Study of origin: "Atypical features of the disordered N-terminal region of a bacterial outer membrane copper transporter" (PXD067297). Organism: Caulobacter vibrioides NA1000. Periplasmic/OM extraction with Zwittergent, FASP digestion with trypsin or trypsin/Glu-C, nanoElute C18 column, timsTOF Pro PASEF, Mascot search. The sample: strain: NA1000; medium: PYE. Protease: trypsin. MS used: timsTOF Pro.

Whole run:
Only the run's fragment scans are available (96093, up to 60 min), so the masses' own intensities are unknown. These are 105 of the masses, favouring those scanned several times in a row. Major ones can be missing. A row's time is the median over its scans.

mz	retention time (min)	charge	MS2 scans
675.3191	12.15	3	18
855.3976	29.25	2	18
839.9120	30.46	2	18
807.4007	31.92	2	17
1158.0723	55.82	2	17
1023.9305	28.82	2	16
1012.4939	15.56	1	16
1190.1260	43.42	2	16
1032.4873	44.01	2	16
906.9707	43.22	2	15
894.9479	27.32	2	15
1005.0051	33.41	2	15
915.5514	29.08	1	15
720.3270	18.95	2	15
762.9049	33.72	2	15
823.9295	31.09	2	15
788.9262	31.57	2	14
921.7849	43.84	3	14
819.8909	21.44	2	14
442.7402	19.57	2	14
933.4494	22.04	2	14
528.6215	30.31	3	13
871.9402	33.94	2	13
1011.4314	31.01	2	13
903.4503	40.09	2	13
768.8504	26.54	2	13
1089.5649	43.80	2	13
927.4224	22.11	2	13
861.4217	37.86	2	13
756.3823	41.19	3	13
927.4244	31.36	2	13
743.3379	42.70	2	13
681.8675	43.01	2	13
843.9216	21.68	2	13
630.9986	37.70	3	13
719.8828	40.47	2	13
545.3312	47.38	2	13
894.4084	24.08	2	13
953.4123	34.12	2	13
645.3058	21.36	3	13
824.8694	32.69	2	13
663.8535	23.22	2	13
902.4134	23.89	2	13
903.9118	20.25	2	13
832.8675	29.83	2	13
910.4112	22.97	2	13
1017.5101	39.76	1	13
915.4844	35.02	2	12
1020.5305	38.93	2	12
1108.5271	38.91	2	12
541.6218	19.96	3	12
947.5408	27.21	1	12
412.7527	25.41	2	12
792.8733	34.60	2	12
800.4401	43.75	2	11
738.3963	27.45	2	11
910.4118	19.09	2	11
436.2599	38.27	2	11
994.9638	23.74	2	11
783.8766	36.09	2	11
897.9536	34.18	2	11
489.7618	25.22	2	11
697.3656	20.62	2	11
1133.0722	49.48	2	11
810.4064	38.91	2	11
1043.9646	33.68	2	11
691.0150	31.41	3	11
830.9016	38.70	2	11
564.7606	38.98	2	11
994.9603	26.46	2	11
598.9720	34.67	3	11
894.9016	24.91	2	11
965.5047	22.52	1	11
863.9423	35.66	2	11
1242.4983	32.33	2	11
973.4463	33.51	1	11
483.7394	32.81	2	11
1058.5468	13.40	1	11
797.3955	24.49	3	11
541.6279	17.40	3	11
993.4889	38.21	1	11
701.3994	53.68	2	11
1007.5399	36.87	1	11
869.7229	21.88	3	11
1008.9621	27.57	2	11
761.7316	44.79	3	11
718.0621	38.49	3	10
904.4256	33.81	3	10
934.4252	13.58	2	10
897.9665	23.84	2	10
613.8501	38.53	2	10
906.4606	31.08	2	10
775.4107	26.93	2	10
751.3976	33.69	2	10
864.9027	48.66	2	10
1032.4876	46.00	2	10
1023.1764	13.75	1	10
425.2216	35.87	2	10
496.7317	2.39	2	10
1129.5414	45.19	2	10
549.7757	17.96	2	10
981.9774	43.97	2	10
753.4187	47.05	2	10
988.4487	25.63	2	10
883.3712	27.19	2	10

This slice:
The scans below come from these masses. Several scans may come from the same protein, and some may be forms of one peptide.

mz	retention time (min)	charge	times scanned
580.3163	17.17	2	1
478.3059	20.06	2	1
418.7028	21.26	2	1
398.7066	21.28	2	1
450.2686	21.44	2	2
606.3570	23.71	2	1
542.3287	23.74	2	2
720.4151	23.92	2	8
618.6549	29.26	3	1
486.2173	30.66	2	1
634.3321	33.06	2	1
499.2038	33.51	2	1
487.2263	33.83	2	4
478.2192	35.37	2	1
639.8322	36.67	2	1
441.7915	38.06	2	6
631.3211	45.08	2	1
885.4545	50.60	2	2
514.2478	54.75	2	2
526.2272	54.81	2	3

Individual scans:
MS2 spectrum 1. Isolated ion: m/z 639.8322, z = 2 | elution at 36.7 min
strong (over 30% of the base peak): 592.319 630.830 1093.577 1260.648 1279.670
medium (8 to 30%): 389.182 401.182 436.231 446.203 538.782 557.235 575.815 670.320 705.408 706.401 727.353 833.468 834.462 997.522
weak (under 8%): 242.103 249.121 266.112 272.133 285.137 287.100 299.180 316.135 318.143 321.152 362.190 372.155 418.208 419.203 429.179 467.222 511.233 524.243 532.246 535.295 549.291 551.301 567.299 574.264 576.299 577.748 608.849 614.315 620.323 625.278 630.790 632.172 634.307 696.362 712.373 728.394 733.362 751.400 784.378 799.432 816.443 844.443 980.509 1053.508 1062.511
Fragment matches: 436.231 y4 | 535.295 y5 | 592.319 y6 | 705.408 y7 | 833.468 y8 | 1093.577 y10 | 575.815 y11(2+) | 446.203 b4 | 574.264 b5 | 272.133 y3-NH3 | 419.203 y4-NH3 | 816.443 y8-NH3 | 538.782 y10-NH3(2+) | 567.299 y11-NH3(2+) | 266.112 b3-NH3 | 429.179 b4-NH3 | 557.235 b5-NH3 | 670.320 b6-NH3 | 727.353 b7-NH3 | 418.208 a4 | 630.830 precursor-H2O(2+) | 318.143 internal-GPY | 389.182 internal-PYQ
Leading candidate: QGPYQLGVFGGR
Posterior probability: 99%

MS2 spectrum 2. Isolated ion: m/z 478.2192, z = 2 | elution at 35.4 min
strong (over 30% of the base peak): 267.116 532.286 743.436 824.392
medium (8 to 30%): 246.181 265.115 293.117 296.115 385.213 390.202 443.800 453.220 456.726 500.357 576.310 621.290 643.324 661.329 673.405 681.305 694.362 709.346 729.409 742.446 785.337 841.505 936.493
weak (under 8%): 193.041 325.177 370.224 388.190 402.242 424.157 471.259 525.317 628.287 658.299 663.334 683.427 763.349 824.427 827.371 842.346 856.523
Fragment matches: 532.286 y4 | 661.329 y5 | 824.392 y6 | 424.157 b3 | 643.324 y5-H2O | 267.116 a2 | 390.202 internal-EFL
Leading candidate: MYEFLD(-h2o)R
Posterior probability: 85%

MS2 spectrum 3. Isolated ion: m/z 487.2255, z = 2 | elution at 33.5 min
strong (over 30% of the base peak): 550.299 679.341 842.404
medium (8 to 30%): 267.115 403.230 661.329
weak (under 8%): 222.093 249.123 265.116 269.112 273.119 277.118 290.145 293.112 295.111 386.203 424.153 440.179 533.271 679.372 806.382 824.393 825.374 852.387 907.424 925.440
Relative to scan 2, this peptide measures about 18.01 Da heavier. Shared peaks include scan 2's b3. Shifted by that mass: that scan's y4 to 550.299, y5 to 679.341, y6 to 842.404.
Fragment matches: 290.145 y2 | 403.230 y3 | 550.299 y4 | 679.341 y5 | 842.404 y6 | 295.111 b2 | 424.153 b3 | 273.119 y2-NH3 | 386.203 y3-NH3 | 533.271 y4-NH3 | 661.329 y5-H2O | 824.393 y6-H2O | 825.374 y6-NH3 | 267.115 a2 | 249.123 internal-EF-CO | 265.116 internal-YE-CO | 277.118 internal-EF | 293.112 internal-YE | 440.179 internal-YEF
Leading candidate: MYEFLDR
Posterior probability: 99%

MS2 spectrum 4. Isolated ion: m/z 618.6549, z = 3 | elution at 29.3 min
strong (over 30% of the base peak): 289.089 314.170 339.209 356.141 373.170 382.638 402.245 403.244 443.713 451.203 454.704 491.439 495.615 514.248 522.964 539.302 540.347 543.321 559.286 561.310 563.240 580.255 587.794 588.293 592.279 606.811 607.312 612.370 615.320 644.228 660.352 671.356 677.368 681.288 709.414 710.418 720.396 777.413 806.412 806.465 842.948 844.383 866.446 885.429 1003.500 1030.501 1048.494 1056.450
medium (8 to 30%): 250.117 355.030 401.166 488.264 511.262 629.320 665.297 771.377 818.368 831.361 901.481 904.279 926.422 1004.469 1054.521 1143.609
Fragment matches: 402.245 y4 | 539.302 y5 | 709.414 y7 | 806.465 y8 | 606.811 y11(2+) | 522.964 y14(3+) | 401.166 b4 | 514.248 b5 | 771.377 b7 | 885.429 b8 | 1048.494 b9 | 1030.501 b9-H2O | 373.170 a4
Leading candidate: GDDLLKENYPAVHAVGR
Posterior probability: 99%

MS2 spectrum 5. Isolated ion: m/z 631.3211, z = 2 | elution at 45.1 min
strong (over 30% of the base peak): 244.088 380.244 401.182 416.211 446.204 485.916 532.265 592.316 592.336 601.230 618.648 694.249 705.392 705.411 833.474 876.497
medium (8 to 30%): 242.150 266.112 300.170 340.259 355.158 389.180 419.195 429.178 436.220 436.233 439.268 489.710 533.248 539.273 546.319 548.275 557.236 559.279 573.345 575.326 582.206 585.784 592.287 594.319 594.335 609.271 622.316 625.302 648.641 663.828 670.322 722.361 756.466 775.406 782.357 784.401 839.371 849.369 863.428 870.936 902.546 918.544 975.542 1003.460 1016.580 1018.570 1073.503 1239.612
Compared with scan 1, the neutral mass is about 17.02 Da lighter. Recurring here: scan 1's y4, y6, y7 and y8. Shifted by that mass: that scan's b4 to 429.178, b5 to 557.236.
Fragment matches: 436.233 y4 | 592.316 y6 | 705.411 y7 | 833.474 y8 | 266.112 b3 | 429.178 b4 | 557.236 b5 | 670.322 b6 | 401.182 a4 | 622.316 precursor-H2O(2+)
Leading candidate: (pyro)-QGPYQLGVFGGR
Posterior probability: 90%

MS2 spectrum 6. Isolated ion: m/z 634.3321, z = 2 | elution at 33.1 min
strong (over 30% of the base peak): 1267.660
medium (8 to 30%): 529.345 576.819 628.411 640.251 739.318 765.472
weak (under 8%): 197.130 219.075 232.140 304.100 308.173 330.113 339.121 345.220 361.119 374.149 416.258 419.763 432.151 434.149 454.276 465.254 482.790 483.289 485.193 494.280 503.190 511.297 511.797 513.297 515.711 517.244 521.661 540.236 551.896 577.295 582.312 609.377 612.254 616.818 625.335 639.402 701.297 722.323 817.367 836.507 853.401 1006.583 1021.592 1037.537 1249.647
Fragment matches: 232.140 y2 | 345.220 y3 | 416.258 y4 | 529.345 y5 | 628.411 y6 | 765.472 y7 | 836.507 y8 | 454.276 y9(2+) | 482.790 y10(2+) | 1021.592 y11 | 511.297 y11(2+) | 576.819 y12(2+) | 304.100 b3 | 361.119 b4 | 432.151 b5 | 503.190 b6 | 640.251 b7 | 739.318 b8 | 612.254 a7 | 625.335 precursor-H2O(2+) | 1267.660 precursor | 308.173 internal-AHV | 483.289 y10(2+) 13C
Leading candidate: DMGGAAHVLALGR
Posterior probability: 99%

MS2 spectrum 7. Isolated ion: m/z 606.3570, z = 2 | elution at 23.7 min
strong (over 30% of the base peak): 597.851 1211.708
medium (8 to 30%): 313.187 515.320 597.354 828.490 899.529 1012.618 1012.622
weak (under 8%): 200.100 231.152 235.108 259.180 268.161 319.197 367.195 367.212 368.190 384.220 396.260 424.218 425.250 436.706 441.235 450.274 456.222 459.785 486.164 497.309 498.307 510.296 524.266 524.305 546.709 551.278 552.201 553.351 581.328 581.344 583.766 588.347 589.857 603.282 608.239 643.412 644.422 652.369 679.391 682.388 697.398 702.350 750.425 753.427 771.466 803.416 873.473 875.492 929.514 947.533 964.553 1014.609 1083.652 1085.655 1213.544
Fragment matches: 319.197 y3 | 515.320 y5 | 643.412 y6 | 771.466 y7 | 828.490 y8 | 899.529 y9 | 450.274 y9(2+) | 1012.618 y10 | 1083.652 y11 | 200.100 b2 | 313.187 b3 | 384.220 b4 | 697.398 b7 | 964.553 b10 | 497.309 y5-H2O | 367.195 b4-NH3 | 424.218 b5-NH3 | 679.391 b7-H2O | 947.533 b10-NH3 | 524.305 b11-H2O(2+) | 597.354 precursor-H2O(2+) | 597.851 precursor-NH3(2+) | 1211.708 precursor | 396.260 internal-KPVA
Leading candidate: QAIAGQKPVATK
Posterior probability: 99%

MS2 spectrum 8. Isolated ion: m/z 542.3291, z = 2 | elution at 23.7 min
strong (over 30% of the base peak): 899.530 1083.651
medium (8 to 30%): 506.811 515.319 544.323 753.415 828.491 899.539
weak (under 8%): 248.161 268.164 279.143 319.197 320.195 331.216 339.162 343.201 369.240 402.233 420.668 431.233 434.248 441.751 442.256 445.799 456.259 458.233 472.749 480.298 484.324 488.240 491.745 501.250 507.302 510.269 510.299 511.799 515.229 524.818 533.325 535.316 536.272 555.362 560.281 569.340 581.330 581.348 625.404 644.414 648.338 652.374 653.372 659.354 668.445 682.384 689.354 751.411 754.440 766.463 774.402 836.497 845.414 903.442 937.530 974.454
Against scan 7, this peptide measures about 128.06 Da lighter. Shared peaks include that scan's y3, y5, y8 and y9. Shifted by that mass: scan 7's b7 to 569.340 (b6 here), b10 to 836.497 (b9 here).
Fragment matches: 248.161 y2 | 319.197 y3 | 515.319 y5 | 828.491 y8 | 899.530 y9 | 506.811 y10(2+) | 569.340 b6 | 836.497 b9 | 625.404 y6-H2O | 754.440 y7-NH3 | 441.751 y9-NH3(2+) | 533.325 precursor-H2O(2+) | 1083.651 precursor | 268.164 internal-PVA
Leading candidate: AIAGQKPVATK
Posterior probability: 99%

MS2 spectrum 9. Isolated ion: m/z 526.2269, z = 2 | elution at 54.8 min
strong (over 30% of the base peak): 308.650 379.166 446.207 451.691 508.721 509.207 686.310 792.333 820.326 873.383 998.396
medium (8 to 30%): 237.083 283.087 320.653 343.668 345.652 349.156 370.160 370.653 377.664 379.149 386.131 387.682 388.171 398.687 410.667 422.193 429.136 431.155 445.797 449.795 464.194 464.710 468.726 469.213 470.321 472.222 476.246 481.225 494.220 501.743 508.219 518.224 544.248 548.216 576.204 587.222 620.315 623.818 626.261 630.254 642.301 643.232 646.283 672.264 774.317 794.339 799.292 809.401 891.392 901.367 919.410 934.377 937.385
Fragment matches: 476.246 y4 | 429.136 b3 | 576.204 b4 | 820.326 b6 | 792.333 a6
Leading candidate: EFQFPFVN and an aluminium ion in place of three protons (+23.958 Da), position not fixed by the fragments
Posterior probability: 40%

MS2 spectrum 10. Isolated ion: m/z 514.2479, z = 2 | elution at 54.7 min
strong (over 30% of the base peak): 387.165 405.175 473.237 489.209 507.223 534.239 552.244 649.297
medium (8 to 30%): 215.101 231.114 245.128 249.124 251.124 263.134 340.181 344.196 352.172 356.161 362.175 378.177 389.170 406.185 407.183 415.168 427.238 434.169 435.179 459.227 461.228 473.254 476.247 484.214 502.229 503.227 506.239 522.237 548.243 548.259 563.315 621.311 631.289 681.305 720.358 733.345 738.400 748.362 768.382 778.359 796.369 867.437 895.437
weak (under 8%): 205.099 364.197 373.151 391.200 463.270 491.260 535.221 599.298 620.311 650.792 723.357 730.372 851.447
Fragment matches: 476.247 y4 | 405.175 b3 | 552.244 b4 | 649.297 b5 | 796.369 b6 | 895.437 b7 | 215.101 y2-NH3 | 362.175 y3-NH3 | 459.227 y4-NH3 | 387.165 b3-H2O | 534.239 b4-H2O | 535.221 b4-NH3 | 631.289 b5-H2O | 778.359 b6-H2O | 249.124 a2 | 867.437 a7 | 245.128 internal-FP | 344.196 internal-PFV
Leading candidate: EFQFPFVN
Posterior probability: 98%

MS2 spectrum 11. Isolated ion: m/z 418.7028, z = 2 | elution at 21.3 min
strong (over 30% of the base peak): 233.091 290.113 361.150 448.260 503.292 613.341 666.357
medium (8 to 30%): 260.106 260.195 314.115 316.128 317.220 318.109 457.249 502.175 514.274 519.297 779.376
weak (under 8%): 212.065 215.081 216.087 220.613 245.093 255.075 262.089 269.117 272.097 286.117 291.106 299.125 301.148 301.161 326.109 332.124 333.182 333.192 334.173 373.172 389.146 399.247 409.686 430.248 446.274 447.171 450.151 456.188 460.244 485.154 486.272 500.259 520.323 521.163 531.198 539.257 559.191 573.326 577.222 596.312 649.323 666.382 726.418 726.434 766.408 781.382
Fragment matches: 260.195 y2 | 317.220 y3 | 448.260 y4 | 519.297 y5 | 779.376 y7 | 318.109 b3 | 389.146 b4 | 430.248 y4-H2O | 502.175 b5-H2O | 559.191 b6-H2O | 290.113 a3 | 361.150 a4 | 260.106 internal-AMG | 332.124 internal-N(-nh3)YA
Leading candidate: GN(-nh3)YAMGLK
Posterior probability: 65%

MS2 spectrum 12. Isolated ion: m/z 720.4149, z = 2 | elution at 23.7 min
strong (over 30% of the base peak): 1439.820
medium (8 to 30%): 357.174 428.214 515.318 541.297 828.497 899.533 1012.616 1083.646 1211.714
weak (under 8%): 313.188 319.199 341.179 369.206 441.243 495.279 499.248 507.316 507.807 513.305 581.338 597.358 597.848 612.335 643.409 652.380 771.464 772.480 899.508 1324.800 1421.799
Against scan 7, the neutral mass is about 228.12 Da heavier. Recurring here: that scan's y3, y5, y6, y7, y8, y9, y10 and y11. Shifted by that mass: scan 7's b2 to 428.214 (b4 here), b3 to 541.297 (b5 here), b4 to 612.335 (b6 here).
Fragment matches: 319.199 y3 | 515.318 y5 | 643.409 y6 | 771.464 y7 | 828.497 y8 | 899.533 y9 | 1012.616 y10 | 1083.646 y11 | 1211.714 y12 | 1324.800 y13 | 357.174 b3 | 428.214 b4 | 541.297 b5 | 612.335 b6 | 597.358 y12-H2O(2+) | 597.848 y12-NH3(2+) | 513.305 a5 | 1439.820 precursor | 313.188 internal-LQA
Leading candidate: DLQAIAGQKPVATK
Posterior probability: 99%

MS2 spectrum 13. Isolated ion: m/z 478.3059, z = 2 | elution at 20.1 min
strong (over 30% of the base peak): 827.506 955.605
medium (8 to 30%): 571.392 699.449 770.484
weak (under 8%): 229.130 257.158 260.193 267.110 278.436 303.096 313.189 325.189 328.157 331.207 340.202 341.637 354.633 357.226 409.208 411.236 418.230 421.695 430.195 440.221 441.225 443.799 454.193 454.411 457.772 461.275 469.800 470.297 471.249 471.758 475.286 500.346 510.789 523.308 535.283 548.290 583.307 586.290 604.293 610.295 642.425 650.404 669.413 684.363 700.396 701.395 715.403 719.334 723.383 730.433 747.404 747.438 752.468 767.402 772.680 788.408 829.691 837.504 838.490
Fragment matches: 500.346 y4 | 571.392 y5 | 642.425 y6 | 699.449 y7 | 770.484 y8 | 827.506 y9 | 257.158 b3 | 650.404 b8-H2O | 955.605 precursor
Leading candidate: KGAGAALVIR
Posterior probability: 99%

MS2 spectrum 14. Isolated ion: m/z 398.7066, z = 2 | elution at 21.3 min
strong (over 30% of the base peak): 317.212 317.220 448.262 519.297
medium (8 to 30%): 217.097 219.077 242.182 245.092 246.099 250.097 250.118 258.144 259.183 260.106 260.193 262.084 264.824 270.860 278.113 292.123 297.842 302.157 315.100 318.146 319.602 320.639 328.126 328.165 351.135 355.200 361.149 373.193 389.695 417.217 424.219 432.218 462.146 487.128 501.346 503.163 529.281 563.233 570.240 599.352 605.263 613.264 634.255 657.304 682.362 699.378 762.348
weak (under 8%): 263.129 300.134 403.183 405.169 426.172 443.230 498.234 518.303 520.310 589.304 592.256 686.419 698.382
Fragment matches: 260.193 y2 | 317.220 y3 | 448.262 y4 | 519.297 y5 | 682.362 y6 | 278.113 b2 | 260.106 b2-H2O | 250.118 a2 | 389.695 precursor-H2O(2+) | 302.157 internal-MGL | 373.193 internal-AMGL
Leading candidate: NYAMGLK
Posterior probability: 98%

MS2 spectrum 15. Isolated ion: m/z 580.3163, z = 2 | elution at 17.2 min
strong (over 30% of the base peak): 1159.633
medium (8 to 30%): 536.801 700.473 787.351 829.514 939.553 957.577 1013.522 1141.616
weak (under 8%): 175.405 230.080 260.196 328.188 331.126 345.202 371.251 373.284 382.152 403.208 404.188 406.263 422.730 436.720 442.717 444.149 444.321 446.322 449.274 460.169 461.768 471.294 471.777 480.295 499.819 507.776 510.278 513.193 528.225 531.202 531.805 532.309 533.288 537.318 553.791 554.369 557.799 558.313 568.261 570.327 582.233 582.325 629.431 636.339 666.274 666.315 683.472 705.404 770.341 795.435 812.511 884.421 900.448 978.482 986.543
Fragment matches: 260.196 y2 | 373.284 y3 | 444.321 y4 | 629.431 y5 | 700.473 y6 | 829.514 y7 | 957.577 y8 | 536.801 y9(2+) | 331.126 b3 | 460.169 b4 | 531.202 b5 | 787.351 b7 | 900.448 b8 | 1013.522 b9 | 406.263 y7-H2O(2+) | 939.553 y8-H2O | 513.193 b5-H2O | 770.341 b7-NH3 | 1159.633 precursor
Leading candidate: SDQEAK(cam)ALLK
Posterior probability: 90%

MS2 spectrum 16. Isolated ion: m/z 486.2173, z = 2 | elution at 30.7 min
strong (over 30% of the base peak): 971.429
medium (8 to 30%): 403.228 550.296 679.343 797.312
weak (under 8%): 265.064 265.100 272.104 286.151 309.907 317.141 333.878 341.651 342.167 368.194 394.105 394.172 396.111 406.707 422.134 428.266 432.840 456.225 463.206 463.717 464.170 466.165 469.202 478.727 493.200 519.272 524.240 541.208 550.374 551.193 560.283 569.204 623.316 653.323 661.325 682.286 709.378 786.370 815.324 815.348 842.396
Compared with scan 3, this peptide measures about 2.02 Da lighter. Recurring here: that scan's y3 and y4. Shifted by that mass: scan 3's b3 to 422.134.
Fragment matches: 403.228 y3 | 550.296 y4 | 661.325 y5 | 422.134 b3 | 569.204 b4 | 682.286 b5 | 797.312 b6 | 551.193 b4-H2O | 541.208 a4 | 971.429 precursor
Leading candidate: M(ox)YE(-h2o)FLDR
Posterior probability: 65%

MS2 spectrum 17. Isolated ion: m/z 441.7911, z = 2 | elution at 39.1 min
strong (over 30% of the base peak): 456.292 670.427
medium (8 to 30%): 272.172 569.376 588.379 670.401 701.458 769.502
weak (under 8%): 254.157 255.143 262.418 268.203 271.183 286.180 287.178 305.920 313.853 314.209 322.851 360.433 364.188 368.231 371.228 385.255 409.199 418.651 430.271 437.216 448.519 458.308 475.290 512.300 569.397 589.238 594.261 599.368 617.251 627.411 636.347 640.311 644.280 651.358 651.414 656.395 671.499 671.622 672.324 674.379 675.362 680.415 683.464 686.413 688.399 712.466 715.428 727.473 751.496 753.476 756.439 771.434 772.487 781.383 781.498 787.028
Fragment matches: 272.172 y2 | 385.255 y3 | 456.292 y4 | 569.376 y5 | 670.427 y6 | 769.502 y7 | 314.209 b3 | 255.143 y2-NH3 | 368.231 y3-NH3 | 751.496 y7-H2O
Leading candidate: LVTIALPR
Posterior probability: 99%

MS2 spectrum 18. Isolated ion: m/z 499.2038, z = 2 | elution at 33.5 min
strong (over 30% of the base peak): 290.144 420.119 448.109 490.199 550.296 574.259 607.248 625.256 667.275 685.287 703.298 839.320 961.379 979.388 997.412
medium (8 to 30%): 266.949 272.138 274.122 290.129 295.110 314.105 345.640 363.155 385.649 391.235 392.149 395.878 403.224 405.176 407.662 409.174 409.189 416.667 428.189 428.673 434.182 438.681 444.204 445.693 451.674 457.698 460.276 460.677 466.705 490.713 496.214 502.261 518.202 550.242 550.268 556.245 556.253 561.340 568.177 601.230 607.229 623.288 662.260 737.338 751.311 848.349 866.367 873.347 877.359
Compared with scan 3, the neutral mass is about 23.96 Da heavier. Shared peaks include scan 3's b2, y2, y3 and y4. Moved by the same mass: scan 3's b3 to 448.109, y5 to 703.298, y6 to 866.367.
Fragment matches: 290.144 y2 | 403.224 y3 | 550.296 y4 | 703.298 y5 | 866.367 y6 | 295.110 b2 | 448.109 b3 | 272.138 y2-H2O | 685.287 y5-H2O | 848.349 y6-H2O | 420.119 a3 | 490.199 precursor-H2O(2+)
Leading candidate: MYEFLDR and an aluminium ion in place of three protons (+23.958 Da), position not fixed by the fragments
Posterior probability: 90%

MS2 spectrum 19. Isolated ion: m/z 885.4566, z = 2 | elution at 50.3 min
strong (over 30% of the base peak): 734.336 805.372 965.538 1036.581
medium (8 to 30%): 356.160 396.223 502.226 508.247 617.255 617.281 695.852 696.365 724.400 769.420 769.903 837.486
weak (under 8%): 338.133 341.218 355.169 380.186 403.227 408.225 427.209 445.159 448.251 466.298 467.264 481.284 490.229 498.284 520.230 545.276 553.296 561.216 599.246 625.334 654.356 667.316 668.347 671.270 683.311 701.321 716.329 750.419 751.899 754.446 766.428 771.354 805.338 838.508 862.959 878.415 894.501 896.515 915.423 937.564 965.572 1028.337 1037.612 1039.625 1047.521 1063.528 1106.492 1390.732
Fragment matches: 380.186 y3 | 508.247 y4 | 734.336 y6 | 805.372 y7 | 467.264 b5 | 625.334 b7 | 724.400 b8 | 837.486 b9 | 894.501 b10 | 965.538 b11 | 1036.581 b12 | 1390.732 b15 | 490.229 y4-H2O | 716.329 y6-H2O | 915.423 y9-H2O | 341.218 internal-VIGA | 396.223 internal-PGQL | 617.255 internal-PEQFD
Leading candidate: APGQLTGVIGAAPEQFDV
Posterior probability: 99%

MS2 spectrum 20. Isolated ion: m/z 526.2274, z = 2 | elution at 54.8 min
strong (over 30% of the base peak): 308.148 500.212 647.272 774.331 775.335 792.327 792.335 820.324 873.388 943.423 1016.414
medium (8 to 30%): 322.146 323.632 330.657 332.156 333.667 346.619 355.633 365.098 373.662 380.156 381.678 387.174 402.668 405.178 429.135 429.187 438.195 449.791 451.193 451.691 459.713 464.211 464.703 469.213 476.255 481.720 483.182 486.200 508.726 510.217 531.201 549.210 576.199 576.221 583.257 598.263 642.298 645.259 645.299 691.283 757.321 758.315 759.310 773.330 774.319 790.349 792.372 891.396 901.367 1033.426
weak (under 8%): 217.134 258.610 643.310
Fragment matches: nothing assigned
Leading candidate: unidentified

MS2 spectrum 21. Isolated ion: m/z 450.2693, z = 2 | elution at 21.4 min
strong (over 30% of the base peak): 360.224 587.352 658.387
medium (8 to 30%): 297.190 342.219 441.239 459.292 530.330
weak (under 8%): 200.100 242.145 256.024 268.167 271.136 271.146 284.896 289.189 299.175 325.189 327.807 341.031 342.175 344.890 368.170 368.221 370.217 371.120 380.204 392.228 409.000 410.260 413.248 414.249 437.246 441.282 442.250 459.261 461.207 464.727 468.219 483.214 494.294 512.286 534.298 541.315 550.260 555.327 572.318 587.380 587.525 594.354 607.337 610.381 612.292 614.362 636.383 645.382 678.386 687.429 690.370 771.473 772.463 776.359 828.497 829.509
Fragment matches: 289.189 y3 | 360.224 y4 | 459.292 y5 | 530.330 y6 | 587.352 y7 | 658.387 y8 | 771.473 y9 | 828.497 y10
Leading candidate: AGLAGAVAAAK
Posterior probability: 99%

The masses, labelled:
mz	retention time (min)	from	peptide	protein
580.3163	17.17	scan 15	SDQEAK(cam)ALLK	rplE
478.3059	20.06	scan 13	KGAGAALVIR	chorismate mutase (A0A0H3C8Q9)
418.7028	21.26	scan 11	GN(-nh3)YAMGLK (uncertain)	rplE, if the peptide is right
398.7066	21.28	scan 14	NYAMGLK	rplE
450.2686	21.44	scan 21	AGLAGAVAAAK	chorismate mutase (A0A0H3C8Q9)
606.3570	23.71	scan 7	QAIAGQKPVATK	rplE
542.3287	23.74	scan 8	AIAGQKPVATK	rplE
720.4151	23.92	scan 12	DLQAIAGQKPVATK	rplE
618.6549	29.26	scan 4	GDDLLKENYPAVHAVGR	Leucyl aminopeptidase (A0A0H3CDR6)
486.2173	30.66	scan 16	M(ox)YE(-h2o)FLDR (uncertain)	rplE, if the peptide is right
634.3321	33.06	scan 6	DMGGAAHVLALGR	Leucyl aminopeptidase (A0A0H3CDR6)
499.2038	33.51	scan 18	MYEFLDR and an aluminium ion in place of three protons (+23.958 Da), position not fixed by the fragments	rplE
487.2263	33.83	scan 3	MYEFLDR	rplE
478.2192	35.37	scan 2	MYEFLD(-h2o)R	rplE
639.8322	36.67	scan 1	QGPYQLGVFGGR	chorismate mutase (A0A0H3C8Q9)
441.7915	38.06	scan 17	LVTIALPR	rplE
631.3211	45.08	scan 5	(pyro)-QGPYQLGVFGGR	chorismate mutase (A0A0H3C8Q9)
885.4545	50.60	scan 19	APGQLTGVIGAAPEQFDV	chorismate mutase (A0A0H3C8Q9)
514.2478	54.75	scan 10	EFQFPFVN	rplE
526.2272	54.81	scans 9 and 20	EFQFPFVN plus an aluminium ion in place of three protons (+23.958 Da), site not determined (only a guess)	rplE, if the peptide is right

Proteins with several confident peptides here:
- Scans 1, 5, 13, 19 and 21: 4 peptides of chorismate mutase (CCNA_02305, A0A0H3C8Q9). These scans cover residues 34-44, 72-81, 94-105 and 249-266 of its 266 residues.
- Scans 2, 3, 7, 8, 10, 12, 14, 15, 17 and 18: 8 peptides of Large ribosomal subunit protein uL5 (rplE, B8H4E6). These scans cover residues 62-75, 102-116, 133-139 and 168-185 of its 185 residues. Scans 9, 11 and 16 may belong here too.
- Scans 4 and 6: 2 peptides of Leucyl aminopeptidase (CCNA_03032, A0A0H3CDR6). These scans cover residues 188-204 and 255-267 of its 466 residues.